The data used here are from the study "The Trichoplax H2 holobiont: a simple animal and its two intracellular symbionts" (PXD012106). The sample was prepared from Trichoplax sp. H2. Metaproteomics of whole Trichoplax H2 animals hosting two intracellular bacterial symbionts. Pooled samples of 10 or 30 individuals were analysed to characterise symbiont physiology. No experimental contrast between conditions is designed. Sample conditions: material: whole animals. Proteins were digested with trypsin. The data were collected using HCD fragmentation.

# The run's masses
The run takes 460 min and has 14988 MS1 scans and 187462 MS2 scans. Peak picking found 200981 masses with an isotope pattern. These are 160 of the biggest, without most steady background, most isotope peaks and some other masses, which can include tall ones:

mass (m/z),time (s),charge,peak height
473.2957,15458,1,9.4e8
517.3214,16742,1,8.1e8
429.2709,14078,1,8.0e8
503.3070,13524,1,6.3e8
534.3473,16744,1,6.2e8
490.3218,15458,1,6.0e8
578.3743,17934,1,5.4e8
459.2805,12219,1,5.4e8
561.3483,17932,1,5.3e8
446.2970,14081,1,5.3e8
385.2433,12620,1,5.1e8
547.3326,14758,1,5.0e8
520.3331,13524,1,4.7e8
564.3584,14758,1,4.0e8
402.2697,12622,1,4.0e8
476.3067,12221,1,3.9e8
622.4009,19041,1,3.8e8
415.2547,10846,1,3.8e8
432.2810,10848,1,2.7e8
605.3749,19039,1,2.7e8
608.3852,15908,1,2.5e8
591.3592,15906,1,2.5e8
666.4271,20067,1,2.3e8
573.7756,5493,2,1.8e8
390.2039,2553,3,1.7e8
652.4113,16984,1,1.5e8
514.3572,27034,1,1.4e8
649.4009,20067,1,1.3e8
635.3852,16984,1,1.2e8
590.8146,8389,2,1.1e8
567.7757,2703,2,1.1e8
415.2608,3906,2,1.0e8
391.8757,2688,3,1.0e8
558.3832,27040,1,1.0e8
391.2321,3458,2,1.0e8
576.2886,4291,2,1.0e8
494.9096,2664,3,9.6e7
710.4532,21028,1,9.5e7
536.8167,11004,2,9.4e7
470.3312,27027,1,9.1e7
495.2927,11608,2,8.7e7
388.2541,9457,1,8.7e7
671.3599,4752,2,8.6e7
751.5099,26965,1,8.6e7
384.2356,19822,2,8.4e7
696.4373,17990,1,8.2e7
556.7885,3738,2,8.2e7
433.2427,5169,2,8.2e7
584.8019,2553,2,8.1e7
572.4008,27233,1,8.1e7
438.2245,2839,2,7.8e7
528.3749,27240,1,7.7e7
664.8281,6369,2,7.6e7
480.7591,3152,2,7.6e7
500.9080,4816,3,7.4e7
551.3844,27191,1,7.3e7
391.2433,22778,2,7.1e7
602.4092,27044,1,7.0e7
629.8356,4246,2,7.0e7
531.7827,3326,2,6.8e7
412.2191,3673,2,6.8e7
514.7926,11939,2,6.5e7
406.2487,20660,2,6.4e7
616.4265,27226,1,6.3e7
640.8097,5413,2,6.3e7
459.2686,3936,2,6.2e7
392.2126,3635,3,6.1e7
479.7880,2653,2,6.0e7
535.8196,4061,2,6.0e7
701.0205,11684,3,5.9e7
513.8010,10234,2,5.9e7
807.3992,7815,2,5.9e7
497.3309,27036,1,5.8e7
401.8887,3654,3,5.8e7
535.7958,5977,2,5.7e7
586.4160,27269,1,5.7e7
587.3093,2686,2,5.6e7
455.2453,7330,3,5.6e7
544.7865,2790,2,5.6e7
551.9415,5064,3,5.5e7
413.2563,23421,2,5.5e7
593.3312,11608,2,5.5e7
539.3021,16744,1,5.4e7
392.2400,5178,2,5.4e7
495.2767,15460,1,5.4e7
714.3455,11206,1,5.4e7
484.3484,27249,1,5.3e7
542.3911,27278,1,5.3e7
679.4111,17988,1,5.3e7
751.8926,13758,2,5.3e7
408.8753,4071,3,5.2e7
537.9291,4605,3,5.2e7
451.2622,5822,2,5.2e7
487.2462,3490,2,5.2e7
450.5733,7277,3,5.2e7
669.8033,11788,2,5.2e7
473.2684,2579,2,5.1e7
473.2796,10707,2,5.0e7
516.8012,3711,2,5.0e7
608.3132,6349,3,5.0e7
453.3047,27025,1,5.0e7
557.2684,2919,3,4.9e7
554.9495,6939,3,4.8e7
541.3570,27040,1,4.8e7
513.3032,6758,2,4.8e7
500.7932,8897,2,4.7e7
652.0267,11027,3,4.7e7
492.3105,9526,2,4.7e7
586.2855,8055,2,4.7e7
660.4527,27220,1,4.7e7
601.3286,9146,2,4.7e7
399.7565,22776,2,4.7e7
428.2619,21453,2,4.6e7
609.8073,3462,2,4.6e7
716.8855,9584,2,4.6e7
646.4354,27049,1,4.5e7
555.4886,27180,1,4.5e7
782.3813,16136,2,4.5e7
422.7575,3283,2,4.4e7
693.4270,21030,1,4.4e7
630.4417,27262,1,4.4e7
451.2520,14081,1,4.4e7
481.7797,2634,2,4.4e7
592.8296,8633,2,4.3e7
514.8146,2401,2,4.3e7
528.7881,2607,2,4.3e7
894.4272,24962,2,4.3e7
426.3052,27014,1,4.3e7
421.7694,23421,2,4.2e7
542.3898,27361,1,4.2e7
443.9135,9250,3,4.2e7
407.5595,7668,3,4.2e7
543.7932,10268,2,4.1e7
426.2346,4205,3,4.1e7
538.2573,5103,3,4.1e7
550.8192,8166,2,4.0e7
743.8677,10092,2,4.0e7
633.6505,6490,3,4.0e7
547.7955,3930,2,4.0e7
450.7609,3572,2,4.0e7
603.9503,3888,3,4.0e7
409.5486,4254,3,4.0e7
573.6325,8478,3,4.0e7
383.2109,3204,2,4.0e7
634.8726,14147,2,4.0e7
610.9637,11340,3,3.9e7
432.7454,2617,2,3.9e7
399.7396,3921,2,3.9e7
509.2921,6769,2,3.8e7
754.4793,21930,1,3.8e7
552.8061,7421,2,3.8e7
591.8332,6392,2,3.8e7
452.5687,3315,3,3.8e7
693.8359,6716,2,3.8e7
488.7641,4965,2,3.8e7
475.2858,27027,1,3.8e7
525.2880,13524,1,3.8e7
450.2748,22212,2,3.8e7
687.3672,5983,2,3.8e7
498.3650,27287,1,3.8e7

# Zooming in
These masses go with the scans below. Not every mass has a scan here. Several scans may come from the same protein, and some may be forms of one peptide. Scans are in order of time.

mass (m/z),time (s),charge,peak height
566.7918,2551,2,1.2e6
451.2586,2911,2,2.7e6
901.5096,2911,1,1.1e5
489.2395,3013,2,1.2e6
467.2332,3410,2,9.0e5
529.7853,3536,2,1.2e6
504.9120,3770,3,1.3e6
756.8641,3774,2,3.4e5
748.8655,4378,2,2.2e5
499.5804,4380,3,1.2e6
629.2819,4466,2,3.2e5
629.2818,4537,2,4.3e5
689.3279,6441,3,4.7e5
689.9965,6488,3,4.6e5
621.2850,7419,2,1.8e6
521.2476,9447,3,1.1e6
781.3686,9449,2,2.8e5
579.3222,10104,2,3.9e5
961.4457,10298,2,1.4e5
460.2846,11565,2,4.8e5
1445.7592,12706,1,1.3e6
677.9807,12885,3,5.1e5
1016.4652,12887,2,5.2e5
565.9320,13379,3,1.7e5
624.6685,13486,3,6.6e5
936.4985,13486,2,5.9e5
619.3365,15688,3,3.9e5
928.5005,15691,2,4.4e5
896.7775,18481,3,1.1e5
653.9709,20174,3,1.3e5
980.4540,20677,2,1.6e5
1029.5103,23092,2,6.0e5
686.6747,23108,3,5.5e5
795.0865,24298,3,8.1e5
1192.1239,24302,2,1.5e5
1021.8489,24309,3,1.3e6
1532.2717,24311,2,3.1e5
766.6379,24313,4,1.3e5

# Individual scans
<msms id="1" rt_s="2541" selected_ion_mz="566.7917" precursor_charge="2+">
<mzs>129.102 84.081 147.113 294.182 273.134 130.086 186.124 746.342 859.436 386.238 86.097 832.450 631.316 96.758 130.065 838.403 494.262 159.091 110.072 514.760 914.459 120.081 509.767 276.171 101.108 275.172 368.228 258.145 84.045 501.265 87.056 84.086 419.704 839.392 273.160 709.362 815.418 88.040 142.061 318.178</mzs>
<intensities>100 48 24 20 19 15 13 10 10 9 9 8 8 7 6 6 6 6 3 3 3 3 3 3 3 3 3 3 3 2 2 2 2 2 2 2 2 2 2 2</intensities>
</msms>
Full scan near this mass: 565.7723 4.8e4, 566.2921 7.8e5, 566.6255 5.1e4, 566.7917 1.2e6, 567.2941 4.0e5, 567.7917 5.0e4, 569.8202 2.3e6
Interpreted peaks: 147.113 = y1+ +K | 294.182 = y2+ +F | 494.262 = y4+ +AE | 631.316 = y5+ +H | 746.342 = y6+ +D | 859.436 = y7+ +L | 273.160 = b3+ +SGK | 386.238 = b4+ +L | 501.265 = b5+ +D | 709.362 = b7+ +HA | 838.403 = b8+ +E | 419.704 = b8++ | 129.102 = y1-H2O+ | 130.086 = y1-NH3+ | 276.171 = y2-H2O+ | 368.228 = b4-H2O+ | 84.045 = E-H2O immonium | 84.081 = K-NH3 immonium | 86.097 = L/I immonium | 88.040 = D immonium | 101.108 = K immonium | 110.072 = H immonium | 120.081 = F immonium
Matches:
#1 SGKLDHAEFK with an M+1 precursor: 0.99

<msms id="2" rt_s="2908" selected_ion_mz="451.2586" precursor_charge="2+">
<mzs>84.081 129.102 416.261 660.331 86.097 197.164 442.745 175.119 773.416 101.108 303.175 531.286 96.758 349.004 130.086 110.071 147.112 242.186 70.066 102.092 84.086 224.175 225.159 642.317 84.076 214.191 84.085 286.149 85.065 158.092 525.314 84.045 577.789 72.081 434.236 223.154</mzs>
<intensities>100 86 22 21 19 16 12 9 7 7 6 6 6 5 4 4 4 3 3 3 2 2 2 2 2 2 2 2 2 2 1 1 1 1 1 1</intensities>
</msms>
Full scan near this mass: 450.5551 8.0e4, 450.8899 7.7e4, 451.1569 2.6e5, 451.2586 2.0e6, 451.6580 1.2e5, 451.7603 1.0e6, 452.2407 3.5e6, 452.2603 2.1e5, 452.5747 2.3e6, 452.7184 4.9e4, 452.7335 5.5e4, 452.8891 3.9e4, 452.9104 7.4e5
Interpreted peaks: 175.119 = y1+ +R | 303.175 = y3+ +GA | 416.261 = y4+ +L | 531.286 = y5+ +D | 660.331 = y6+ +E | 773.416 = y7+ +I | 242.186 = b2+ +KI | 158.092 = y1-NH3+ | 286.149 = y3-NH3+ | 642.317 = y6-H2O+ | 224.175 = b2-H2O+ | 225.159 = b2-NH3+ | 101.108 = a1+ | 214.191 = a2+ | 442.745 = p-NH3++ | 84.045 = E-H2O immonium | 84.081 = K-NH3 immonium | 86.097 = L/I immonium
Matches:
#1 KIEDLGAR: 0.99

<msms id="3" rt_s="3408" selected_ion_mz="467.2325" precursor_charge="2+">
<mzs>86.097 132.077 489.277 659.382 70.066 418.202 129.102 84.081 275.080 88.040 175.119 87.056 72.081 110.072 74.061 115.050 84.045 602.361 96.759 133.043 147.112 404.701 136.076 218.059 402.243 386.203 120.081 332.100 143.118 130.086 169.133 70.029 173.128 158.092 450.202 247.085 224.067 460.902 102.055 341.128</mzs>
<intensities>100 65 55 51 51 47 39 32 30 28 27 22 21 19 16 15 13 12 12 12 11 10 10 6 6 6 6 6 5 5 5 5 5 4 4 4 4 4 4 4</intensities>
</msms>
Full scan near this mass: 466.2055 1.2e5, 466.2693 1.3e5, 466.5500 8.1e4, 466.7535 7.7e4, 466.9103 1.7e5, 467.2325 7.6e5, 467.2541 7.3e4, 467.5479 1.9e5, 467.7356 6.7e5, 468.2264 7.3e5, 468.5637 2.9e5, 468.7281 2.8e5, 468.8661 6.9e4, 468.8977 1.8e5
Interpreted peaks: 175.119 = y1+ +R | 402.243 = y3+ +NI | 489.277 = y4+ +S | 602.361 = y5+ +I | 659.382 = y6+ +G | 275.080 = b2+ +NC[+57.0215] | 332.100 = b3+ +G | 158.092 = y1-NH3+ | 87.056 = a1+ | 247.085 = a2+ | 218.059 = internal C[+57.0215]G | 86.097 = L/I immonium | 133.043 = C(cam) immonium
Matches:
#1 NC[+57.0215]GISNIR: 0.99

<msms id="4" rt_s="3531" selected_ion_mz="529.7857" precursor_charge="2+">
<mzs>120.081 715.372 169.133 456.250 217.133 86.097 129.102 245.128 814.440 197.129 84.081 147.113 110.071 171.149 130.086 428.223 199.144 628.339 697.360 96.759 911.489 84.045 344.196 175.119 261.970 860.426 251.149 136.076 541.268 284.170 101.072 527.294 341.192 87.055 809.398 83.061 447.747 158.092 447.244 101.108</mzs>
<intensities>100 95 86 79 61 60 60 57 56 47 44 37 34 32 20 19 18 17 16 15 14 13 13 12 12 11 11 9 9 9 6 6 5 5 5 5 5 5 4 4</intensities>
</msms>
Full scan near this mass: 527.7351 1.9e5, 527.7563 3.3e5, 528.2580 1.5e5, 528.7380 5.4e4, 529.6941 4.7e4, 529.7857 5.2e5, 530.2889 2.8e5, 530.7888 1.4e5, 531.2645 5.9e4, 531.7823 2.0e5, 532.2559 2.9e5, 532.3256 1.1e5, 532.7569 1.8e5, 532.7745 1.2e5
Interpreted peaks: 147.113 = y1+ +K | 284.170 = y2+ +H | 341.192 = y3+ +G | 428.223 = y4+ +S | 527.294 = y5+ +V | 628.339 = y6+ +T | 715.372 = y7+ +S | 814.440 = y8+ +V | 911.489 = y9+ +P | 456.250 = y9++ | 245.128 = b2+ +FP | 344.196 = b3+ +V | 129.102 = y1-H2O+ | 130.086 = y1-NH3+ | 697.360 = y7-H2O+ | 447.244 = y9-H2O++ | 217.133 = a2+ | 169.133 = internal PV-CO | 197.129 = internal PV | 84.081 = K-NH3 immonium | 101.108 = K immonium | 110.071 = H immonium | 120.081 = F immonium | 447.747 = y9-H2O++ isotope
Matches:
#1 FPVSTVSGHK: 0.99

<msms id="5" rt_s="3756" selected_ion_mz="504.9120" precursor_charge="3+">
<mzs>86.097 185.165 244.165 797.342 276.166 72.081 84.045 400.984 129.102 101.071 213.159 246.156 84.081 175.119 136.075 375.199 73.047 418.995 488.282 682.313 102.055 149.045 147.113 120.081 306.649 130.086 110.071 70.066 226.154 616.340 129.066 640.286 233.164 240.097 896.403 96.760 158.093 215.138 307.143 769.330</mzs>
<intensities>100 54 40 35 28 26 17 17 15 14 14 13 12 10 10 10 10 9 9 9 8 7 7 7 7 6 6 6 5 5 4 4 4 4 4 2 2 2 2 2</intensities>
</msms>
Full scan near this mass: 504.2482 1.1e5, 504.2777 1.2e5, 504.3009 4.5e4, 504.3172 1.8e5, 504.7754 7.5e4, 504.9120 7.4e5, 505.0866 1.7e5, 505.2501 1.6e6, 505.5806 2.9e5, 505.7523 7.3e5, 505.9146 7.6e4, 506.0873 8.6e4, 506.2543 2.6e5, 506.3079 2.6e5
Interpreted peaks: 175.119 = y1+ +R | 246.156 = y2+ +A | 375.199 = y3+ +E | 488.282 = y4+ +I | 616.340 = y5+ +Q | 640.286 = b5+ | 769.330 = b6+ +E | 158.093 = y1-NH3+ | 84.045 = E-H2O immonium | 86.097 = L/I immonium | 101.071 = Q immonium | 102.055 = E immonium | 110.071 = H immonium
Matches:
#1 M[+15.9949]QHNLEQQIEAR: 0.99

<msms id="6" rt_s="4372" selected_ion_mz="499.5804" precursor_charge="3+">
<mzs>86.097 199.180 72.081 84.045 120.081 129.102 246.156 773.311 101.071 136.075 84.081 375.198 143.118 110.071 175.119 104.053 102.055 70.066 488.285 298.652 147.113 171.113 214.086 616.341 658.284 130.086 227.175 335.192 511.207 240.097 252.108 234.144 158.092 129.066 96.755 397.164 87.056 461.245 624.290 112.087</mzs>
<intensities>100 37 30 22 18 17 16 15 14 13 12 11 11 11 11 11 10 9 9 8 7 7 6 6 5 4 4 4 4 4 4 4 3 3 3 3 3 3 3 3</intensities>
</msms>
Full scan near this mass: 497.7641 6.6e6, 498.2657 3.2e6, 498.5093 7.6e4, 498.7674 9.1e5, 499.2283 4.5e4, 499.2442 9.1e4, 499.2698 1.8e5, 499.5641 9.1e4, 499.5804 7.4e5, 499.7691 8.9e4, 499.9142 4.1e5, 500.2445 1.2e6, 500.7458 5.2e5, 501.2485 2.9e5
Compared with scan 5, this peptide measures about 15.99 Da lighter. The peaks in common include that scan's y1+, y2+, y3+, y4+ and y5+. Shifted by that mass: that scan's b5+ to 624.290.
Interpreted peaks: 175.119 = y1+ +R | 246.156 = y2+ +A | 375.198 = y3+ +E | 488.285 = y4+ +I | 616.341 = y5+ +Q | 397.164 = b3+ +MQH | 511.207 = b4+ +N | 624.290 = b5+ +L | 158.092 = y1-NH3+ | 252.108 = internal HN | 84.045 = E-H2O immonium | 86.097 = L/I immonium | 87.056 = N immonium | 101.071 = Q immonium | 102.055 = E immonium | 104.053 = M immonium | 110.071 = H immonium | 112.087 = R-NH3 immonium
Matches:
#1 MQHNLEQQIEAR: 0.99

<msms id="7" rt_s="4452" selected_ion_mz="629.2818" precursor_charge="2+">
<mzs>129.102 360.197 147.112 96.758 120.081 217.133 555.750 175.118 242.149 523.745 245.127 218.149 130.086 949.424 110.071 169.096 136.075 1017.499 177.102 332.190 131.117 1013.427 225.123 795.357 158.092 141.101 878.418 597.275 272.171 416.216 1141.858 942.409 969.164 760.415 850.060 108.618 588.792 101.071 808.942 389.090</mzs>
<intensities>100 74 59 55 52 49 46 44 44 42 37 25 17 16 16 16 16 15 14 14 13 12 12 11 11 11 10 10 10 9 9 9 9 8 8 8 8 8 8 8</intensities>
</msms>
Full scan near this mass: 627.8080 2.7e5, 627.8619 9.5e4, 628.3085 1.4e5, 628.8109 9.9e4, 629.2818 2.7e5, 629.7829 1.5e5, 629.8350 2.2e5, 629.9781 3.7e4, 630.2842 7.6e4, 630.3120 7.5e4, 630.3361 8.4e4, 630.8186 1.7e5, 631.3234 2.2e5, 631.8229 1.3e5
Interpreted peaks: 147.112 = y1+ +K | 218.149 = y2+ +A | 332.190 = y3+ +N | 795.357 = y7+ | 942.409 = y8+ +M[+15.9949] | 1013.427 = y9+ +A | 555.750 = y10++ +P | 245.127 = b2+ +FP | 129.102 = y1-H2O+ | 130.086 = y1-NH3+ | 523.745 = y10-CH4SO++ | 217.133 = a2+ | 120.081 = F immonium | 136.075 = Y immonium
Matches:
#1 FPAM[+15.9949]NDAYNAK: 0.99

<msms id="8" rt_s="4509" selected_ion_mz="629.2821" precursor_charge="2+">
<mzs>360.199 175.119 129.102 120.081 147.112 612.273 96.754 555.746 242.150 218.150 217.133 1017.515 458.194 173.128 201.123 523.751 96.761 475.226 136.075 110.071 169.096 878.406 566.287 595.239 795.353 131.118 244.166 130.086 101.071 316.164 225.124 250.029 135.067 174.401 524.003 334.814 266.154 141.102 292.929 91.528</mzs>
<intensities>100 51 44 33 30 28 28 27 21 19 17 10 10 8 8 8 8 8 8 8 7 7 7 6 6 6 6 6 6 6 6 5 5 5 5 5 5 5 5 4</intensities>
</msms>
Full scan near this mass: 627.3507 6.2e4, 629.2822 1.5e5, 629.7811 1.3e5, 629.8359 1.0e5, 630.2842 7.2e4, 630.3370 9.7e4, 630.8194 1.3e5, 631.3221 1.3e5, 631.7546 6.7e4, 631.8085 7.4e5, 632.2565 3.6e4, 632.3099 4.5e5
Same precursor as scan 7. Recurring here: that scan's y1+, y2+, y7+ and y10++.
Interpreted peaks: 147.112 = y1+ +K | 218.150 = y2+ +A | 566.287 = y5+ +AYN | 795.353 = y7+ +ND | 555.746 = y10++ +PAM[+15.9949] | 316.164 = b3+ +FPA | 129.102 = y1-H2O+ | 130.086 = y1-NH3+ | 201.123 = y2-NH3+ | 217.133 = a2+ | 120.081 = F immonium | 136.075 = Y immonium
Matches:
#1 FPAM[+15.9949]NDAYNAK: 0.99

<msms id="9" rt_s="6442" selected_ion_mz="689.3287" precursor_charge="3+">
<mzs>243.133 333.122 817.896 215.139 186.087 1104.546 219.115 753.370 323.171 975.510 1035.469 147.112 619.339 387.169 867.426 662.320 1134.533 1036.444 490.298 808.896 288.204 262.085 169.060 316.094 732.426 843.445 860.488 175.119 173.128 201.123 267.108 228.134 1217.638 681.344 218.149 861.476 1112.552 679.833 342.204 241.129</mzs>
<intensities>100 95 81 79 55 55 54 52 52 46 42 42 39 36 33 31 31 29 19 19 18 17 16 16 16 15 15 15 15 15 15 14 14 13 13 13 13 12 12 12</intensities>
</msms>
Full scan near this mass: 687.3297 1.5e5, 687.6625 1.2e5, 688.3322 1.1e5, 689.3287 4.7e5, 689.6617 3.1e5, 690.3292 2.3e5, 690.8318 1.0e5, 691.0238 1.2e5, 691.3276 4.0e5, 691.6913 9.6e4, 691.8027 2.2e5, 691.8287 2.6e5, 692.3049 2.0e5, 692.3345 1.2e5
Interpreted peaks: 147.112 = y1+ +K | 490.298 = y4+ +NTK | 619.339 = y5+ +E | 732.426 = y6+ +L | 860.488 = y7+ +Q | 975.510 = y8+ +D | 1104.546 = y9+ +E | 1217.638 = y10+ +L | 681.344 = y12++ +GS | 753.370 = y14++ +GS | 817.896 = y15++ +E | 867.426 = y16++ +V | 186.087 = b2+ +AN | 333.122 = b3+ +M[+15.9949] | 843.445 = y7-NH3+ | 808.896 = y15-H2O++ | 169.060 = b2-NH3+ | 316.094 = b3-NH3+ | 173.128 = internal SL-CO | 201.123 = internal SL | 215.139 = internal LE-CO | 243.133 = internal LE | 262.085 = internal NM[+15.9949]
Matches:
#1 ANM[+15.9949]VEGSGSLEDQLENTKK: 0.99

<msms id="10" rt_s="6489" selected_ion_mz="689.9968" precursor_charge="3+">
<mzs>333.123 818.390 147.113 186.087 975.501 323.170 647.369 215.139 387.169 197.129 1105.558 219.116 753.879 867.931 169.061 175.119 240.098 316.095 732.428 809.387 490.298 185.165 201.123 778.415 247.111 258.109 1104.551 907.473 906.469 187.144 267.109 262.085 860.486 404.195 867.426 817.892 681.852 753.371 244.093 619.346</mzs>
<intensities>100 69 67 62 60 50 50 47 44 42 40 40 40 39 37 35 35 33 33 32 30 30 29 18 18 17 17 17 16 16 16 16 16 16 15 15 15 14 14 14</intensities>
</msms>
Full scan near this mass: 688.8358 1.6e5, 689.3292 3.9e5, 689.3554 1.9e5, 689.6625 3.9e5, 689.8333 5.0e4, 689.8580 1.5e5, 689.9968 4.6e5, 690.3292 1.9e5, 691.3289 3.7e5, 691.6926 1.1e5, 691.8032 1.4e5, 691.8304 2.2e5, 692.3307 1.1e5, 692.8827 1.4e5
Interpreted peaks: 147.113 = y1+ +K | 490.298 = y4+ +NTK | 619.346 = y5+ +E | 732.428 = y6+ +L | 860.486 = y7+ +Q | 975.501 = y8+ +D | 1104.551 = y9+ +E | 753.371 = y14++ | 817.892 = y15++ +E | 867.426 = y16++ +V | 186.087 = b2+ +AN | 333.123 = b3+ +M[+15.9949] | 809.387 = y15-NH3++ | 169.061 = b2-NH3+ | 316.095 = b3-NH3+ | 201.123 = internal SL | 219.116 = internal M[+15.9949]V-CO | 244.093 = internal DQ | 247.111 = internal M[+15.9949]V | 262.085 = internal NM[+15.9949] | 753.879 = y14++ isotope | 818.390 = y15++ isotope | 867.931 = y16++ isotope | 1105.558 = y9+ isotope
Matches:
#1 ANM[+15.9949]VEGSGSLEDQLENTKK with an M+2 precursor: 0.99

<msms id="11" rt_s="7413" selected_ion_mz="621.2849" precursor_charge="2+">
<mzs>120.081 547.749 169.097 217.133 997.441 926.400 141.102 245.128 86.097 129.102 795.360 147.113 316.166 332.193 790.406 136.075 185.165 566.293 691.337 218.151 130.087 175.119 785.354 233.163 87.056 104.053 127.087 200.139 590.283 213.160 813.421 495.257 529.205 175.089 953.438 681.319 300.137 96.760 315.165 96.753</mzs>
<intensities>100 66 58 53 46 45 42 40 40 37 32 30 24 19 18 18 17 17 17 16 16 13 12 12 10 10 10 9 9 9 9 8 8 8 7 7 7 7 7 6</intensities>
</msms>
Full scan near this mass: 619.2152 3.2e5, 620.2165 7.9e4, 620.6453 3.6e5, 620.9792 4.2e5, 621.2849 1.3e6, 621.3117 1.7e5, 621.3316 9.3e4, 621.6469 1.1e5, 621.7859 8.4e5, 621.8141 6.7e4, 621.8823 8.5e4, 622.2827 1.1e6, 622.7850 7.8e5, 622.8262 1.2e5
Compared with scan 7, the neutral mass is about 15.99 Da lighter. Shared peaks include scan 7's b2+, y1+, y2+, y3+ and y7+. Moved by the same mass, divided by the ion's charge: scan 7's y8+ to 926.400, y9+ to 997.441, y10++ to 547.749.
Interpreted peaks: 147.113 = y1+ +K | 218.151 = y2+ +A | 332.193 = y3+ +N | 495.257 = y4+ +Y | 566.293 = y5+ +A | 681.319 = y6+ +D | 795.360 = y7+ +N | 926.400 = y8+ +M | 997.441 = y9+ +A | 547.749 = y10++ +P | 245.128 = b2+ +FP | 316.166 = b3+ +A | 129.102 = y1-H2O+ | 130.087 = y1-NH3+ | 200.139 = y2-H2O+ | 315.165 = y3-NH3+ | 217.133 = a2+ | 141.102 = internal PA-CO | 169.097 = internal PA | 300.137 = internal PAM | 529.205 = internal PAMND | 87.056 = N immonium | 104.053 = M immonium | 120.081 = F immonium | 136.075 = Y immonium
Matches:
#1 FPAMNDAYNAK: 0.99

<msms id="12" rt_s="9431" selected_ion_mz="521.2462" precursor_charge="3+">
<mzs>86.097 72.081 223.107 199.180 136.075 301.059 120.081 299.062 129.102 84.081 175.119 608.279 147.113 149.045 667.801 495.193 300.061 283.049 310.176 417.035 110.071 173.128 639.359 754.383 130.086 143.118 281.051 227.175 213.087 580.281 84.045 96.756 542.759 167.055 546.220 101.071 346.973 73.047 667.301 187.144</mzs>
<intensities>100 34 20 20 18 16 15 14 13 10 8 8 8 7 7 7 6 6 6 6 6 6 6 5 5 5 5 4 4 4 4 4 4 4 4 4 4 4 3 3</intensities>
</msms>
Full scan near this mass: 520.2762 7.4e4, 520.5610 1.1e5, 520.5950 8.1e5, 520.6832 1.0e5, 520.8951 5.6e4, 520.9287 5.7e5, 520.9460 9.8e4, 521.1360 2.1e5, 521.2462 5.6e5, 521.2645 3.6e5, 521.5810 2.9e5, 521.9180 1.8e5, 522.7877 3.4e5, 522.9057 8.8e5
Interpreted peaks: 147.113 = y1+ +K | 310.176 = y2+ +Y | 495.193 = b5+ | 608.279 = b6+ +I | 129.102 = y1-H2O+ | 130.086 = y1-NH3+ | 580.281 = a6+ | 213.087 = internal PD | 546.220 = internal PDAFD | 72.081 = V immonium | 84.081 = K-NH3 immonium | 86.097 = L/I immonium | 110.071 = H immonium | 120.081 = F immonium | 136.075 = Y immonium
Matches:
#1 NAHGDIVPDAFDYK: 0.90

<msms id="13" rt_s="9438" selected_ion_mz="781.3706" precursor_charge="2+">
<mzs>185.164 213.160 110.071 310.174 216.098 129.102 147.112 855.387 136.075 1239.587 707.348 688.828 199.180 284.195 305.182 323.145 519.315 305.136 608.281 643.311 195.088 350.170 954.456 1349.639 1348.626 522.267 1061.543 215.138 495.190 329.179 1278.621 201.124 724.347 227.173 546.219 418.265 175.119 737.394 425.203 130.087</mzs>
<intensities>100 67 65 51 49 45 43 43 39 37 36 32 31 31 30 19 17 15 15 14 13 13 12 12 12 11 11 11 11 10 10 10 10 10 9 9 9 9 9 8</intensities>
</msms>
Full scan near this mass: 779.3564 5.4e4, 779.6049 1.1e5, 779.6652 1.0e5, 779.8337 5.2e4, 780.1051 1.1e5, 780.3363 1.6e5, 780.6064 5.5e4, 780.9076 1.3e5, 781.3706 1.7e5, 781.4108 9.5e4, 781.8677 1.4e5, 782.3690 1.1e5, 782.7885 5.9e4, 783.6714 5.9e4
The same neutral mass as scan 12, in a different charge state and at about the same time. The peaks in common include that scan's b5+, b6+, y1+ and y2+.
Interpreted peaks: 147.112 = y1+ +K | 310.174 = y2+ +Y | 425.203 = y3+ +D | 643.311 = y5+ +AF | 855.387 = y7+ +PD | 954.456 = y8+ +V | 1239.587 = y11+ +GDI | 688.828 = y12++ +H | 724.347 = y13++ +A | 323.145 = b3+ +NAH | 495.190 = b5+ +GD | 608.281 = b6+ +I | 707.348 = b7+ +V | 129.102 = y1-H2O+ | 130.087 = y1-NH3+ | 305.136 = b3-H2O+ | 185.164 = internal IV-CO | 195.088 = internal HG | 213.160 = internal IV | 546.219 = internal PDAFD | 110.071 = H immonium | 136.075 = Y immonium
Matches:
#1 NAHGDIVPDAFDYK: 0.99

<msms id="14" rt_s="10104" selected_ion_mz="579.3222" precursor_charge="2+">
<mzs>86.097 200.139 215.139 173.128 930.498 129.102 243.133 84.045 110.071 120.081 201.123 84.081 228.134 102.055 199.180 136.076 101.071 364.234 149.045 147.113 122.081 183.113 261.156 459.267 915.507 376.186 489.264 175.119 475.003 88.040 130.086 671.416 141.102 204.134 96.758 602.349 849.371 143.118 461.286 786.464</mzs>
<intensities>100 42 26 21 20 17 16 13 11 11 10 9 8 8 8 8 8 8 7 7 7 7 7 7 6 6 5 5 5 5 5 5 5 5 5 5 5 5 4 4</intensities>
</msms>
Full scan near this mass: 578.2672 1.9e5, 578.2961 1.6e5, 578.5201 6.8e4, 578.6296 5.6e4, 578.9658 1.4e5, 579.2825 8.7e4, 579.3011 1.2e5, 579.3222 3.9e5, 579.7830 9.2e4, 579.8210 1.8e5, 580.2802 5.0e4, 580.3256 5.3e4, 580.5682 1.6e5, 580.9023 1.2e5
Interpreted peaks: 147.113 = y1+ +K | 261.156 = y2+ +N | 376.186 = y3+ +D | 489.264 = y4+ +L | 602.349 = y5+ +I | 786.464 = y7+ +AL | 915.507 = y8+ +E | 243.133 = b2+ +LE | 129.102 = y1-H2O+ | 130.086 = y1-NH3+ | 215.139 = a2+ | 84.045 = E-H2O immonium | 84.081 = K-NH3 immonium | 86.097 = L/I immonium | 88.040 = D immonium | 102.055 = E immonium
Matches:
#1 LEEALILDNK: 0.99

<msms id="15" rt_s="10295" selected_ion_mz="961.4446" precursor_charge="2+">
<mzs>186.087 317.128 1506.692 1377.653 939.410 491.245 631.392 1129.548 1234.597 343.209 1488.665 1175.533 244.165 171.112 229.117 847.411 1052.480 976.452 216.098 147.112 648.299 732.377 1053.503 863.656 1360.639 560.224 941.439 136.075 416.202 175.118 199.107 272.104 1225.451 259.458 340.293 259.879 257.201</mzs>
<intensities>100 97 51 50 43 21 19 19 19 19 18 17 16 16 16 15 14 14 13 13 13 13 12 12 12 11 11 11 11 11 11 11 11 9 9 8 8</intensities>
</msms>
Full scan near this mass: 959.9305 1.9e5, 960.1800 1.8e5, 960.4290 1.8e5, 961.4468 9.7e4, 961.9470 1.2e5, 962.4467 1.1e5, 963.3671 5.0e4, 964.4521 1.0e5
Interpreted peaks: 147.112 = y1+ +K | 491.245 = y4+ +ENT | 732.377 = y6+ +QL | 847.411 = y7+ +D | 976.452 = y8+ +E | 1377.653 = y13+ | 1506.692 = y14+ +E | 186.087 = b2+ +AN | 317.128 = b3+ +M | 416.202 = b4+ +V | 1360.639 = y13-NH3+ | 1488.665 = y14-H2O+ | 216.098 = internal NT | 229.117 = internal VE
Matches:
#1 ANMVEGSGSLEDQLENTK: 0.99

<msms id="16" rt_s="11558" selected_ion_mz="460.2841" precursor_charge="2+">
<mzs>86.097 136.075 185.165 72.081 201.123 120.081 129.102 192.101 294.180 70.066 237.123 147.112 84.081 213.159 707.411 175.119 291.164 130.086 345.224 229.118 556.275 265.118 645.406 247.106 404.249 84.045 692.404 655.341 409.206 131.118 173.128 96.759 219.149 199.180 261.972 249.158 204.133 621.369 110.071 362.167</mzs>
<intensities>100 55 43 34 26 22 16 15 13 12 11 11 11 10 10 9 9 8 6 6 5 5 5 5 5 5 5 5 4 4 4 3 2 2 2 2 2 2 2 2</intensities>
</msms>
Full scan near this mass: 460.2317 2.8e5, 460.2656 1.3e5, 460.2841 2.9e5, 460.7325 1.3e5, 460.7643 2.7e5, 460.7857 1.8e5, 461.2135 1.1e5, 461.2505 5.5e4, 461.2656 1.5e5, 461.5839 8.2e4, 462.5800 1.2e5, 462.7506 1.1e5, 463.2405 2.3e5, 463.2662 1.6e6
Interpreted peaks: 147.112 = y1+ +K | 204.133 = y2+ +G | 291.164 = y3+ +S | 404.249 = y4+ +L | 707.411 = y7+ +FGV | 213.159 = b2+ +LV | 129.102 = y1-H2O+ | 130.086 = y1-NH3+ | 185.165 = a2+ | 173.128 = internal LS-CO | 201.123 = internal LS | 72.081 = V immonium | 84.081 = K-NH3 immonium | 86.097 = L/I immonium | 120.081 = F immonium
Matches:
#1 LVFGVLSGK: 0.99

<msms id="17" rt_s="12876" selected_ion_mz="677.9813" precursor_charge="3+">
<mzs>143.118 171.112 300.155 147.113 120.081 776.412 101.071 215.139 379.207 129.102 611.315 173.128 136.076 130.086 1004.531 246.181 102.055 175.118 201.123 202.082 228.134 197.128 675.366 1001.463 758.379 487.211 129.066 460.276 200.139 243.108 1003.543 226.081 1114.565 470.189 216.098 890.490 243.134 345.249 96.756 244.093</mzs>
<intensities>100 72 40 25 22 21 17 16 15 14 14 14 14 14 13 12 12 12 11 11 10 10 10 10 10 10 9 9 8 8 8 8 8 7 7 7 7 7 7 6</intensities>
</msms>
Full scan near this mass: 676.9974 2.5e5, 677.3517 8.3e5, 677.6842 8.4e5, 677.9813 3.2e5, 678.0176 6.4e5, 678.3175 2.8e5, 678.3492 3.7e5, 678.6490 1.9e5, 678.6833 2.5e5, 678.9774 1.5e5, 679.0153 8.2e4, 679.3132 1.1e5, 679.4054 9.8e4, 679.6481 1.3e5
Interpreted peaks: 175.118 = y1+ +R | 611.315 = y5+ | 758.379 = y6+ +F | 1001.463 = y8+ +NE | 1114.565 = y9+ +L | 202.082 = b2+ +NS | 101.071 = Q immonium | 102.055 = E immonium | 120.081 = F immonium
Matches:
#1 NSSGVSEEQLNEFSTTFR: 0.90

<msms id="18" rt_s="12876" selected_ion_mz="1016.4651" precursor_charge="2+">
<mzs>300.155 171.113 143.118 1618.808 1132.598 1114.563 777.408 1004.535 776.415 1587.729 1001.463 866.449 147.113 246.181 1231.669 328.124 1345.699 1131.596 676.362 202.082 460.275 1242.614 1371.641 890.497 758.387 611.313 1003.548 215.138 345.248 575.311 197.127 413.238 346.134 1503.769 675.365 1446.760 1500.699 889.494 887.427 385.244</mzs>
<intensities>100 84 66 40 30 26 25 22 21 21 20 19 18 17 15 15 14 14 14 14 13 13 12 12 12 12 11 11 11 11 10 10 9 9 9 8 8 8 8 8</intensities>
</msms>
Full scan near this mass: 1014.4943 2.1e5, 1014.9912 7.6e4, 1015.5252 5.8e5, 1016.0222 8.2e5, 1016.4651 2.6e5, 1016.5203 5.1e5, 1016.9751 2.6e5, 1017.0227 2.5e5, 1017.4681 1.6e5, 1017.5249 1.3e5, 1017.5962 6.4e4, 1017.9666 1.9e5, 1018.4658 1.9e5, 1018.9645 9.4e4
Same neutral mass as scan 17, in a different charge state and at about the same time. The peaks in common include scan 17's b2+, y5+, y6+, y8+ and y9+.
Interpreted peaks: 611.313 = y5+ | 758.387 = y6+ +F | 887.427 = y7+ +E | 1001.463 = y8+ +N | 1114.563 = y9+ +L | 1242.614 = y10+ +Q | 1371.641 = y11+ +E | 1500.699 = y12+ +E | 1587.729 = y13+ +S | 202.082 = b2+ +NS | 346.134 = b4+ +SG | 328.124 = b4-H2O+
Matches:
#1 NSSGVSEEQLNEFSTTFR: 0.99

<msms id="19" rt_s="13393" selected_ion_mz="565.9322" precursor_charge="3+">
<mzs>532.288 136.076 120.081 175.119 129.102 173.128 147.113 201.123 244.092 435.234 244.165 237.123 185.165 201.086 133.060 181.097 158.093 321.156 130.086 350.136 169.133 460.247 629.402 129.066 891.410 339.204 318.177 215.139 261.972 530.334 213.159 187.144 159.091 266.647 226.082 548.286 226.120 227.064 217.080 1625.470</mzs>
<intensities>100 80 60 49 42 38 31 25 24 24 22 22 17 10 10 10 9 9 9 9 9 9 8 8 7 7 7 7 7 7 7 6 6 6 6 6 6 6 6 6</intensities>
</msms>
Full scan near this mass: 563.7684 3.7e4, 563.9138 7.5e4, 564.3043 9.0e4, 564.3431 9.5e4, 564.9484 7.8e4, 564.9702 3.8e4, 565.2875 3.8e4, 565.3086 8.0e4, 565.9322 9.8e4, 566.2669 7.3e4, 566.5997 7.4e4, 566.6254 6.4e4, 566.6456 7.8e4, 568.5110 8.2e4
Interpreted peaks: 175.119 = y1+ +R | 435.234 = y3+ +PY | 532.288 = y4+ +P | 266.647 = y4++ | 891.410 = y7+ +NNM | 244.092 = b2+ +DQ | 158.093 = y1-NH3+ | 321.156 = y2-NH3+ | 226.082 = b2-H2O+ | 227.064 = b2-NH3+ | 185.165 = internal LV-CO | 213.159 = internal LV | 350.136 = internal ADY | 136.076 = Y immonium
Matches:
#1 DQADYLVNNMPPYR: 0.90

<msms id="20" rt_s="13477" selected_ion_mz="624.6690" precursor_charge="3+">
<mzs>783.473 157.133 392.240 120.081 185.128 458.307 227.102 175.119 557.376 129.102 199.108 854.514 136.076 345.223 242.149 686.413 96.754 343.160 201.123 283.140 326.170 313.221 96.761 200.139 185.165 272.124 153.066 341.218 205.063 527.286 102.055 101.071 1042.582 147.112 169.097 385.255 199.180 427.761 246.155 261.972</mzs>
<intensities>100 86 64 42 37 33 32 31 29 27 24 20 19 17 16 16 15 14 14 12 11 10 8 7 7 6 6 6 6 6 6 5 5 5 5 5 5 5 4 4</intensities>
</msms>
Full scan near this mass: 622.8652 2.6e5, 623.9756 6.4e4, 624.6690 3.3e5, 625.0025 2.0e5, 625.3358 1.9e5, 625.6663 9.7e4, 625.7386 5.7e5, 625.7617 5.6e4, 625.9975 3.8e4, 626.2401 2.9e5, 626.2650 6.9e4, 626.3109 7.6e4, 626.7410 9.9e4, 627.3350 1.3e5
Interpreted peaks: 175.119 = y1+ +R | 246.155 = y2+ +A | 345.223 = y3+ +V | 458.307 = y4+ +I | 557.376 = y5+ +V | 686.413 = y6+ +E | 783.473 = y7+ +P | 392.240 = y7++ | 854.514 = y8+ +A | 427.761 = y8++ | 1042.582 = y10+ +ST | 185.128 = b2+ +AI | 242.149 = b3+ +G | 341.218 = b4+ +V | 527.286 = b6+ +DA | 157.133 = a2+ | 313.221 = a4+ | 169.097 = internal AP | 199.108 = internal PE-CO | 205.063 = internal GM[+15.9949] | 227.102 = internal PE | 272.124 = internal GVD | 326.170 = internal PEV | 343.160 = internal GVDA | 102.055 = E immonium
Matches:
#1 AIGVDAVGM[+15.9949]STAPEVIVAR: 0.99

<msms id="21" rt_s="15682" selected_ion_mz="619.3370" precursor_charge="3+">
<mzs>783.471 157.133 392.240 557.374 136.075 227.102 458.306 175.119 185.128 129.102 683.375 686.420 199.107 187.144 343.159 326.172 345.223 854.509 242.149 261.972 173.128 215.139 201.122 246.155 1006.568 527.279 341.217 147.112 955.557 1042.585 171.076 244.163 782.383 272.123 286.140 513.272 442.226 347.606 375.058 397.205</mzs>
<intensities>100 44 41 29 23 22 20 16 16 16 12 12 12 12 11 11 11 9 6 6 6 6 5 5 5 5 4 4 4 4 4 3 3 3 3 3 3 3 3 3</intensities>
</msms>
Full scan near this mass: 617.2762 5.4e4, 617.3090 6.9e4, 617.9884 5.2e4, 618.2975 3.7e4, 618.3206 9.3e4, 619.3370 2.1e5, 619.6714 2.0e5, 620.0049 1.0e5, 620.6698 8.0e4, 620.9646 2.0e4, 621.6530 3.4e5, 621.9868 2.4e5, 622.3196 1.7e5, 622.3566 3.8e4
Compared with scan 20, this peptide measures about 16.00 Da lighter. The peaks in common include that scan's y3+, y4+, y5+, y6+, y7+, y7++, y8+ and y10+.
Interpreted peaks: 175.119 = y1+ +R | 246.155 = y2+ +A | 345.223 = y3+ +V | 458.306 = y4+ +I | 557.374 = y5+ +V | 686.420 = y6+ +E | 783.471 = y7+ +P | 392.240 = y7++ | 854.509 = y8+ +A | 955.557 = y9+ +T | 1042.585 = y10+ +S | 185.128 = b2+ +AI | 242.149 = b3+ +G | 341.217 = b4+ +V | 527.279 = b6+ +DA | 683.375 = b8+ +VG | 157.133 = a2+ | 199.107 = internal PE-CO | 227.102 = internal PE | 272.123 = internal GVD | 286.140 = internal VDA | 326.172 = internal PEV | 343.159 = internal GVDA | 397.205 = internal APEV
Matches:
#1 AIGVDAVGMSTAPEVIVAR: 0.99

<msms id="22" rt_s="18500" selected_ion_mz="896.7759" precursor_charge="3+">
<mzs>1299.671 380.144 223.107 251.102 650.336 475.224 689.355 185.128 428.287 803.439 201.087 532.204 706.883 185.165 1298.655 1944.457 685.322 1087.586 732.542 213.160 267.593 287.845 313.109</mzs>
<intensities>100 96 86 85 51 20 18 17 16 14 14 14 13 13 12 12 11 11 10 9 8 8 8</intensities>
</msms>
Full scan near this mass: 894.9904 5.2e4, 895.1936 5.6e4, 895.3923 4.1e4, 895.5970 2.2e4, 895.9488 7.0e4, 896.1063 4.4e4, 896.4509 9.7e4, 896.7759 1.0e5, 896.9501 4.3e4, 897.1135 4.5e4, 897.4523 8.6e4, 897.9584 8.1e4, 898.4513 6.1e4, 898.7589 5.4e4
Interpreted peaks: no ion series assigned
Matches: no peptide assigned

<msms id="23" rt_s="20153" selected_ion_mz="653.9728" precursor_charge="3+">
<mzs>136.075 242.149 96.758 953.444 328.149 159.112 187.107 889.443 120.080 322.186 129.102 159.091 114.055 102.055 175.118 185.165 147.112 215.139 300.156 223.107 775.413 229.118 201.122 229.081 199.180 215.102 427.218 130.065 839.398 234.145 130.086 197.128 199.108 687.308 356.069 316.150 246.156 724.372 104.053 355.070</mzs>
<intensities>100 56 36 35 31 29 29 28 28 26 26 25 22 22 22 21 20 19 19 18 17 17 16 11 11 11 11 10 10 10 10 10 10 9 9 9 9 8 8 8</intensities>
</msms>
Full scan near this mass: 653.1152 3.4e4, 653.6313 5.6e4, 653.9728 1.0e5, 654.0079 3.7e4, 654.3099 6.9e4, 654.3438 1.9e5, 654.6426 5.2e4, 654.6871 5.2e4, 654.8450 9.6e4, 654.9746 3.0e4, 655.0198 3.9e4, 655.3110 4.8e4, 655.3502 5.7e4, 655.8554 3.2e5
Interpreted peaks: 147.112 = y1+ +K | 234.145 = y2+ +S | 775.413 = y7+ | 114.055 = b1+ +[+42.0106]-A | 229.081 = b2+ +D | 328.149 = b3+ +V | 427.218 = b4+ +V | 129.102 = y1-H2O+ | 130.086 = y1-NH3+ | 201.122 = y4-NH3++ | 322.186 = y6-NH3++ | 300.156 = a3+ | 316.150 = internal VES | 102.055 = E immonium | 136.075 = Y immonium
Matches:
#1 [+42.0106]-ADVVESYSYEDIEAISK: 0.90

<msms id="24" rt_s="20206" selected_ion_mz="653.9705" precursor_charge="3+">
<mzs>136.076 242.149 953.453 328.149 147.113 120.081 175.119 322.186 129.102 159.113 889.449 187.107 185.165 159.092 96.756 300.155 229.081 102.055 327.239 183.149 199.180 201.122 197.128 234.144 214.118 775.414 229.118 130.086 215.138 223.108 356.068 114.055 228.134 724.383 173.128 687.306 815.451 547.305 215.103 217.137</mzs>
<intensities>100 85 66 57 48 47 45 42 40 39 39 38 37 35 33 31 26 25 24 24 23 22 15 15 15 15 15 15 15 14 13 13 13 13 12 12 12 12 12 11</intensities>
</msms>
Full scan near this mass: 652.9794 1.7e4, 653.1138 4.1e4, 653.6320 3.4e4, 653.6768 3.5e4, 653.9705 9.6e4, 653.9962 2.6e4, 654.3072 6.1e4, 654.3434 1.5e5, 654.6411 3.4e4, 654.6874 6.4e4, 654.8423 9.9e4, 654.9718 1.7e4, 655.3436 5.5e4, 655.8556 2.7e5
The same precursor as scan 23. Recurring here: scan 23's b1+, b2+, b3+, y1+, y2+ and y7+.
Interpreted peaks: 147.113 = y1+ +K | 234.144 = y2+ +S | 547.305 = y5+ +EAI | 775.414 = y7+ +DI | 114.055 = b1+ +[+42.0106]-A | 229.081 = b2+ +D | 328.149 = b3+ +V | 129.102 = y1-H2O+ | 130.086 = y1-NH3+ | 201.122 = y4-NH3++ | 322.186 = y6-NH3++ | 300.155 = a3+ | 102.055 = E immonium | 136.076 = Y immonium
Matches:
#1 [+42.0106]-ADVVESYSYEDIEAISK: 0.90

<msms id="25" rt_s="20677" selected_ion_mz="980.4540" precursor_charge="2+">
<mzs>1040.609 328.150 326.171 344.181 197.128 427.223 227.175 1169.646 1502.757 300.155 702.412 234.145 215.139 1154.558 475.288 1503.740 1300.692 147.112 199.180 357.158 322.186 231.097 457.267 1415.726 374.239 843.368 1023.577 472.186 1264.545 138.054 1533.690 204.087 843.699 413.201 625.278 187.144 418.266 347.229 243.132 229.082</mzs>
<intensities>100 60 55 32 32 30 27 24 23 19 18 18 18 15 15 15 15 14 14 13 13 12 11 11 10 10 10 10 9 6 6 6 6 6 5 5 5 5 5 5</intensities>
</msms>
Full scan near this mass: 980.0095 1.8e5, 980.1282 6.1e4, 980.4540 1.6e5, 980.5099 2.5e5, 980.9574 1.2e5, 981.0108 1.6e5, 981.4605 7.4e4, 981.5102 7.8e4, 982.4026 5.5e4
The same neutral mass as scan 23, at another charge, but 9 min later. The peaks in common include scan 23's b2+, b3+, b4+, y1+ and y2+.
Interpreted peaks: 147.112 = y1+ +K | 234.145 = y2+ +S | 347.229 = y3+ +I | 418.266 = y4+ +A | 1154.558 = y10+ | 1533.690 = y13+ +ESY | 229.082 = b2+ +[+42.0106]-AD | 328.150 = b3+ +V | 427.223 = b4+ +V | 625.278 = b6-H2O+ | 300.155 = a3+
Matches:
#1 [+42.0106]-ADVVESYSYEDIEAISK: 0.99

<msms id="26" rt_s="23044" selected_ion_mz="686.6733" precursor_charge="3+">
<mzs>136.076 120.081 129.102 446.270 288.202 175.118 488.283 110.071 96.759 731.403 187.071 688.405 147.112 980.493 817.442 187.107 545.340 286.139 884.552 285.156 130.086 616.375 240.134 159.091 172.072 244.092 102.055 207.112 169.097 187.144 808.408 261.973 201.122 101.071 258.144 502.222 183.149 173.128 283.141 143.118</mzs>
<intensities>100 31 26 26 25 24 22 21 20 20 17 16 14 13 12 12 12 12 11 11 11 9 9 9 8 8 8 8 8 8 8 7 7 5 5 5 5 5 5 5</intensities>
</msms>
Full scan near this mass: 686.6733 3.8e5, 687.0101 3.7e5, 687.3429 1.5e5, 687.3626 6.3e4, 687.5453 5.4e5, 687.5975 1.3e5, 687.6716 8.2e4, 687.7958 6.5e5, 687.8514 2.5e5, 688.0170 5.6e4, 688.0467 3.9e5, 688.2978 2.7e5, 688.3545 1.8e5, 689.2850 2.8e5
Interpreted peaks: 175.118 = y1+ +R | 288.202 = y2+ +L | 488.283 = y4+ +AE | 688.405 = y6+ +TV | 817.442 = y7+ +E | 980.493 = y8+ +Y | 187.071 = b2+ +EG | 286.139 = b3+ +V | 502.222 = b5-H2O+ | 102.055 = a1+ | 258.144 = a3+ | 169.097 = internal PA | 173.128 = internal TV-CO | 201.122 = internal TV | 283.141 = internal GGPA | 136.076 = Y immonium
Matches:
#1 EGVYAYLGGPAYETVAELR: 0.90
Apparently also in the isolation window: VSFDLSEYTADVDAVGTLR (3+, m/z 686.67): 187.107 = b2+ | 446.270 = y4+ | 545.340 = y5+ | 616.375 = y6+ | 731.403 = y7+

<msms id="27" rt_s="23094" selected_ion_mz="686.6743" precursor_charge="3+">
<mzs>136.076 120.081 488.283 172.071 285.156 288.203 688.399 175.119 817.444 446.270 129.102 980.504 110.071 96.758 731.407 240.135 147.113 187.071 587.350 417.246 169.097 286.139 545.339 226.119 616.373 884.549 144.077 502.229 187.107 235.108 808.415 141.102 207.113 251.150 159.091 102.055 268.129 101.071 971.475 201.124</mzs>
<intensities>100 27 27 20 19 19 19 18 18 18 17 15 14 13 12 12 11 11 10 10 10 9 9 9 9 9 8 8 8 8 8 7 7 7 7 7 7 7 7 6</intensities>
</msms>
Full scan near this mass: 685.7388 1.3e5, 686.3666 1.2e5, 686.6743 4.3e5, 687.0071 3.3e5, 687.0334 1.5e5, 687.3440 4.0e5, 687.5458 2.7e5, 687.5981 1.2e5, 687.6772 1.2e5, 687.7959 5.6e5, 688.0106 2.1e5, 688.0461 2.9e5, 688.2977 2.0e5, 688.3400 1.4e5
The same precursor as scan 26. Shared peaks include that scan's b2+, b3+, y1+, y2+, y4+, y6+, y7+ and y8+.
Interpreted peaks: 175.119 = y1+ +R | 288.203 = y2+ +L | 417.246 = y3+ +E | 488.283 = y4+ +A | 587.350 = y5+ +V | 688.399 = y6+ +T | 817.444 = y7+ +E | 980.504 = y8+ +Y | 187.071 = b2+ +EG | 286.139 = b3+ +V | 268.129 = b3-H2O+ | 502.229 = b5-H2O+ | 102.055 = a1+ | 141.102 = internal PA-CO | 169.097 = internal PA | 201.124 = internal TV | 207.113 = internal YA-CO | 226.119 = internal GPA | 235.108 = internal YA | 136.076 = Y immonium
Matches:
#1 EGVYAYLGGPAYETVAELR: 0.99

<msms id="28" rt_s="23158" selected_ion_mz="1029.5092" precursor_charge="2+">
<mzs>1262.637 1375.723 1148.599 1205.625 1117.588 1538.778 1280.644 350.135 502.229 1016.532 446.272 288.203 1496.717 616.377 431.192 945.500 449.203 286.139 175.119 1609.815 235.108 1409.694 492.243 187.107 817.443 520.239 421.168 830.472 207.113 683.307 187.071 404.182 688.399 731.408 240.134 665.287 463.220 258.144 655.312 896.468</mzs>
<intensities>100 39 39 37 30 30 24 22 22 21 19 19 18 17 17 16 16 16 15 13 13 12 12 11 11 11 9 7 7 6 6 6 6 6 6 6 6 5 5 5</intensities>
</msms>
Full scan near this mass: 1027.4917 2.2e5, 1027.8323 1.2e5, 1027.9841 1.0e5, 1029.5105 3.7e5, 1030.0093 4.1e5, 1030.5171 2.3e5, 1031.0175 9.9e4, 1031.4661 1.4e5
Same neutral mass as scan 27, at another charge. The peaks in common include scan 27's b2+, b3+, y1+, y2+, y6+ and y7+.
Interpreted peaks: 175.119 = y1+ +R | 288.203 = y2+ +L | 688.399 = y6+ | 817.443 = y7+ +E | 1148.599 = y10+ +PAY | 1205.625 = y11+ +G | 1262.637 = y12+ +G | 1375.723 = y13+ +L | 1538.778 = y14+ +Y | 1609.815 = y15+ +A | 187.071 = b2+ +EG | 286.139 = b3+ +V | 449.203 = b4+ +Y | 520.239 = b5+ +A | 683.307 = b6+ +Y | 431.192 = b4-H2O+ | 502.229 = b5-H2O+ | 665.287 = b6-H2O+ | 258.144 = a3+ | 492.243 = a5+ | 655.312 = a6+ | 207.113 = internal YA-CO | 235.108 = internal YA
Matches:
#1 EGVYAYLGGPAYETVAELR: 0.99

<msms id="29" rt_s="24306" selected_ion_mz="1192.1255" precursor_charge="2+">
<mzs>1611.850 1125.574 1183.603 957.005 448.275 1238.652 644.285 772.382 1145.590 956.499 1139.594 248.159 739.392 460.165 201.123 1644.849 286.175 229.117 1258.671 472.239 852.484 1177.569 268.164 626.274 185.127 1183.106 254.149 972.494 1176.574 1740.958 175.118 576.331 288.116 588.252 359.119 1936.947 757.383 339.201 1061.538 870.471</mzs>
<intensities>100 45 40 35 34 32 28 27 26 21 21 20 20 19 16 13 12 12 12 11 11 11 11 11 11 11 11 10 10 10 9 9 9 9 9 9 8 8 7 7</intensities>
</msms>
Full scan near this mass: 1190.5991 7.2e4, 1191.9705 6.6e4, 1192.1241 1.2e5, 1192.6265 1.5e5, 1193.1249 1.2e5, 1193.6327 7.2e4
Interpreted peaks: 248.159 = y2+ +TK | 448.275 = y4+ +SL | 576.331 = y5+ +Q | 739.392 = y6+ +Y | 852.484 = y7+ +L | 1125.574 = y10+ +GSE | 1238.652 = y11+ +I | 1611.850 = y14+ +PYI | 870.471 = y15++ +K | 956.499 = y17++ +GD | 185.127 = b2+ +AL | 286.175 = b3+ +T | 472.239 = b5+ +AD | 644.285 = b7+ +GD | 772.382 = b8+ +K | 1145.590 = b11+ +PYI | 1258.671 = b12+ +I | 1644.849 = b16+ | 268.164 = b3-H2O+ | 339.201 = b4-H2O+ | 626.274 = b7-H2O+ | 757.383 = b15-H2O++ | 1183.106 = p-H2O++ | 1183.603 = p-NH3++ | 201.123 = internal SL | 288.116 = internal TAD | 359.119 = internal ADGD | 957.005 = y17++ isotope
Matches:
#1 ALTADGDKPYIIGSELYQSLTK: 0.99

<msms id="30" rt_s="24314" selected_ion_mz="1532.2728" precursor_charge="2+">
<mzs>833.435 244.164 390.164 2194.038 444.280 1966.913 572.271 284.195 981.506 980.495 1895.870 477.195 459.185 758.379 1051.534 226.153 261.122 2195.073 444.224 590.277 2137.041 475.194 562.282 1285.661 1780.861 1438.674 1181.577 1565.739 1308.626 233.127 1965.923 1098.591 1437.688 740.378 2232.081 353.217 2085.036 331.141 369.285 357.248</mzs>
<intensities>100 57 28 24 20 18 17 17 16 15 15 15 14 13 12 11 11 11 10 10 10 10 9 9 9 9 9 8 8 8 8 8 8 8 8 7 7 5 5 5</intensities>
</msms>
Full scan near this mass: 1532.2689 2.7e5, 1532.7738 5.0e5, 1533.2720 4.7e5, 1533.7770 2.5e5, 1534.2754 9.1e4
Interpreted peaks: 244.164 = y2+ +PK | 357.248 = y3+ +I | 444.280 = y4+ +S | 833.435 = y7+ +PYE | 980.495 = y8+ +F | 1051.534 = y9+ +A | 1308.626 = y11+ +QE | 1437.688 = y12+ +E | 1565.739 = y13+ +Q | 1965.923 = y17+ | 284.195 = b3+ +IGI | 758.379 = b8+ | 1098.591 = b12+ | 226.153 = y2-H2O+ | 740.378 = b8-H2O+ | 233.127 = internal PY-CO | 261.122 = internal PY | 331.141 = internal IC[+57.0215]G | 390.164 = internal PYE | 444.224 = internal GIIC[+57.0215] | 477.195 = internal PYES | 590.277 = internal PYESI | 981.506 = y8+ isotope | 1966.913 = y17+ isotope
Matches:
#1 IGIIC[+57.0215]GSGLGGLADTLQEQEAFPYESIPK: 0.90

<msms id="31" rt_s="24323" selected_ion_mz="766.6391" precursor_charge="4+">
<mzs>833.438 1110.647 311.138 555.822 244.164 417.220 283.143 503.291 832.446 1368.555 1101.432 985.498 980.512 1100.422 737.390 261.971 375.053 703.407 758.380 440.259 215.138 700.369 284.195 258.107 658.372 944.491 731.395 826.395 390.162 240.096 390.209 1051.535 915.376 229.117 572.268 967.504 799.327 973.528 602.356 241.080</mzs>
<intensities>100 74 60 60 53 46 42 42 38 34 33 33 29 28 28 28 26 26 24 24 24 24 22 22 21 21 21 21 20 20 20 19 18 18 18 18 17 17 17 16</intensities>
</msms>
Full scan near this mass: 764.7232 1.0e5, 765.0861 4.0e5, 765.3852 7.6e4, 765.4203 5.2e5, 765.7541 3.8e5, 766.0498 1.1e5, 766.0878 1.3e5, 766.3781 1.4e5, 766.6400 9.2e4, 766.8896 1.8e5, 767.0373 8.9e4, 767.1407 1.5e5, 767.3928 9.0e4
Same neutral mass as scan 30, at another charge and at about the same time. The peaks in common include scan 30's b3+, b8+, y2+, y7+, y8+ and y9+.
Interpreted peaks: 244.164 = y2+ +PK | 833.438 = y7+ | 417.220 = y7++ | 980.512 = y8+ +F | 1051.535 = y9+ +A | 284.195 = b3+ +IGI | 758.380 = b8+ | 985.498 = b11+ +LGG | 967.504 = b11-H2O+ | 390.162 = internal PYE
Matches:
#1 IGIIC[+57.0215]GSGLGGLADTLQEQEAFPYESIPK: 0.90

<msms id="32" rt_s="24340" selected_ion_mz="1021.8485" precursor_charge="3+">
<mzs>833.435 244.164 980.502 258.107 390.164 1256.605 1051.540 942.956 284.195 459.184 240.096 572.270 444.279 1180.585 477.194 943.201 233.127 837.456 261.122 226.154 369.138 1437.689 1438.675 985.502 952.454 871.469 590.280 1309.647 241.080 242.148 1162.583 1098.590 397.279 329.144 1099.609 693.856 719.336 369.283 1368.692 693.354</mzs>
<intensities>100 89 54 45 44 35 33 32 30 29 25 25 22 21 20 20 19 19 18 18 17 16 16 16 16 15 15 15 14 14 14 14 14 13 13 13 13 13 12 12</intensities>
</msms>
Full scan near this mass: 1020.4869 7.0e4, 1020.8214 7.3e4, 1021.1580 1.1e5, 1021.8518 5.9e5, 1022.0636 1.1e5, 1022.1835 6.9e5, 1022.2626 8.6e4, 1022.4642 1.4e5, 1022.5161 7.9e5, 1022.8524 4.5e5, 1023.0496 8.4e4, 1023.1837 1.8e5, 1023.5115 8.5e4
The same neutral mass as scan 31, in a different charge state and at about the same time. Recurring here: scan 31's b3+, b11+, y2+, y7+, y8+ and y9+.
Interpreted peaks: 244.164 = y2+ +PK | 444.279 = y4+ +SI | 833.435 = y7+ +PYE | 980.502 = y8+ +F | 1051.540 = y9+ +A | 1180.585 = y10+ +E | 1437.689 = y12+ +EQ | 284.195 = b3+ +IGI | 397.279 = b4+ +I | 871.469 = b9+ | 985.502 = b11+ +GG | 1098.590 = b12+ +L | 226.154 = y2-H2O+ | 369.283 = a4+ | 233.127 = internal PY-CO | 240.096 = internal QE-H2O | 242.148 = internal LQ | 258.107 = internal QE | 261.122 = internal PY | 329.144 = internal QEA | 390.164 = internal PYE | 477.194 = internal PYES | 590.280 = internal PYESI
Matches:
#1 IGIIC[+57.0215]GSGLGGLADTLQEQEAFPYESIPK: 0.90

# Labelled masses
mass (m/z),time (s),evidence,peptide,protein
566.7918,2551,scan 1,SGKLDHAEFK with an M+1 precursor,SH3 domain-containing protein (B3S6I6)
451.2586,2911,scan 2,KIEDLGAR,SH3 domain-containing protein (B3S6I6)
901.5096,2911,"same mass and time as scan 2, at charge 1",KIEDLGAR,SH3 domain-containing protein (B3S6I6)
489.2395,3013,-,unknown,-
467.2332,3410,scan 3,NC[+57.0215]GISNIR,a variant or close relative of Purine nucleoside phosphorylase (B3RV48)
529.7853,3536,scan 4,FPVSTVSGHK,Purine nucleoside phosphorylase (B3RV48)
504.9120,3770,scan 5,M[+15.9949]QHNLEQQIEAR,SH3 domain-containing protein (B3S6I6)
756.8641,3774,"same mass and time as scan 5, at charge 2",M[+15.9949]QHNLEQQIEAR,SH3 domain-containing protein (B3S6I6)
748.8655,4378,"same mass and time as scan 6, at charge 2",MQHNLEQQIEAR,SH3 domain-containing protein (B3S6I6)
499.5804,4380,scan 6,MQHNLEQQIEAR,SH3 domain-containing protein (B3S6I6)
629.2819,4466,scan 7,FPAM[+15.9949]NDAYNAK,Purine nucleoside phosphorylase (B3RV48)
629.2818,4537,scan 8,FPAM[+15.9949]NDAYNAK,Purine nucleoside phosphorylase (B3RV48)
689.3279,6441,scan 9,ANM[+15.9949]VEGSGSLEDQLENTKK,SH3 domain-containing protein (B3S6I6)
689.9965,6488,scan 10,ANM[+15.9949]VEGSGSLEDQLENTKK with an M+2 precursor,SH3 domain-containing protein (B3S6I6)
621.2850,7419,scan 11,FPAMNDAYNAK,Purine nucleoside phosphorylase (B3RV48)
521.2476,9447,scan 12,NAHGDIVPDAFDYK,SH3 domain-containing protein (B3S6I6)
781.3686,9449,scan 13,NAHGDIVPDAFDYK,SH3 domain-containing protein (B3S6I6)
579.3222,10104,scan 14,LEEALILDNK,SH3 domain-containing protein (B3S6I6)
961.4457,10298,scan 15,ANMVEGSGSLEDQLENTK,SH3 domain-containing protein (B3S6I6)
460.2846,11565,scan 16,LVFGVLSGK,Purine nucleoside phosphorylase (B3RV48)
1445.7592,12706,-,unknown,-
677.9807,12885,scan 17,NSSGVSEEQLNEFSTTFR,SH3 domain-containing protein (B3S6I6)
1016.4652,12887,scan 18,NSSGVSEEQLNEFSTTFR,SH3 domain-containing protein (B3S6I6)
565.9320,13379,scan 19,DQADYLVNNMPPYR,SH3 domain-containing protein (B3S6I6)
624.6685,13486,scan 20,AIGVDAVGM[+15.9949]STAPEVIVAR,Purine nucleoside phosphorylase (B3RV48)
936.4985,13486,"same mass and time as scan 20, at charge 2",AIGVDAVGM[+15.9949]STAPEVIVAR,Purine nucleoside phosphorylase (B3RV48)
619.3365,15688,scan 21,AIGVDAVGMSTAPEVIVAR,Purine nucleoside phosphorylase (B3RV48)
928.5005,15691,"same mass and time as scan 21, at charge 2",AIGVDAVGMSTAPEVIVAR,Purine nucleoside phosphorylase (B3RV48)
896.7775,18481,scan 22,unknown,-
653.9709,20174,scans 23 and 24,[+42.0106]-ADVVESYSYEDIEAISK,Purine nucleoside phosphorylase (B3RV48)
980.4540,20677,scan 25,[+42.0106]-ADVVESYSYEDIEAISK,Purine nucleoside phosphorylase (B3RV48)
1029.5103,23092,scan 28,EGVYAYLGGPAYETVAELR,Purine nucleoside phosphorylase (B3RV48)
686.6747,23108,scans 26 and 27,EGVYAYLGGPAYETVAELR,Purine nucleoside phosphorylase (B3RV48)
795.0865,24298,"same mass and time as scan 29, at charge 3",ALTADGDKPYIIGSELYQSLTK,SH3 domain-containing protein (B3S6I6)
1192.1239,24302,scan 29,ALTADGDKPYIIGSELYQSLTK,SH3 domain-containing protein (B3S6I6)
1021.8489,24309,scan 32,IGIIC[+57.0215]GSGLGGLADTLQEQEAFPYESIPK,Purine nucleoside phosphorylase (B3RV48)
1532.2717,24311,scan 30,IGIIC[+57.0215]GSGLGGLADTLQEQEAFPYESIPK,Purine nucleoside phosphorylase (B3RV48)
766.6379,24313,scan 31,IGIIC[+57.0215]GSGLGGLADTLQEQEAFPYESIPK,Purine nucleoside phosphorylase (B3RV48)

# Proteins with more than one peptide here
- Scans 1, 2, 5, 6, 9, 10, 12, 13, 14, 15, 17, 18, 19 and 29: 10 peptides of SH3 domain-containing protein (TRIADDRAFT_59818, B3S6I6, Trichoplax adhaerens). These scans cover residues 2172-2190, 2204-2221, 2244-2273, 2280-2289 and 2355-2404 of its 2413 residues.
- Scans 3, 4, 7, 8, 11, 16, 20, 21, 23, 24, 25, 26, 27, 28, 30, 31 and 32: 8 peptides of Purine nucleoside phosphorylase (TRIADDRAFT_55525, B3RV48, Trichoplax adhaerens) or of its close relatives.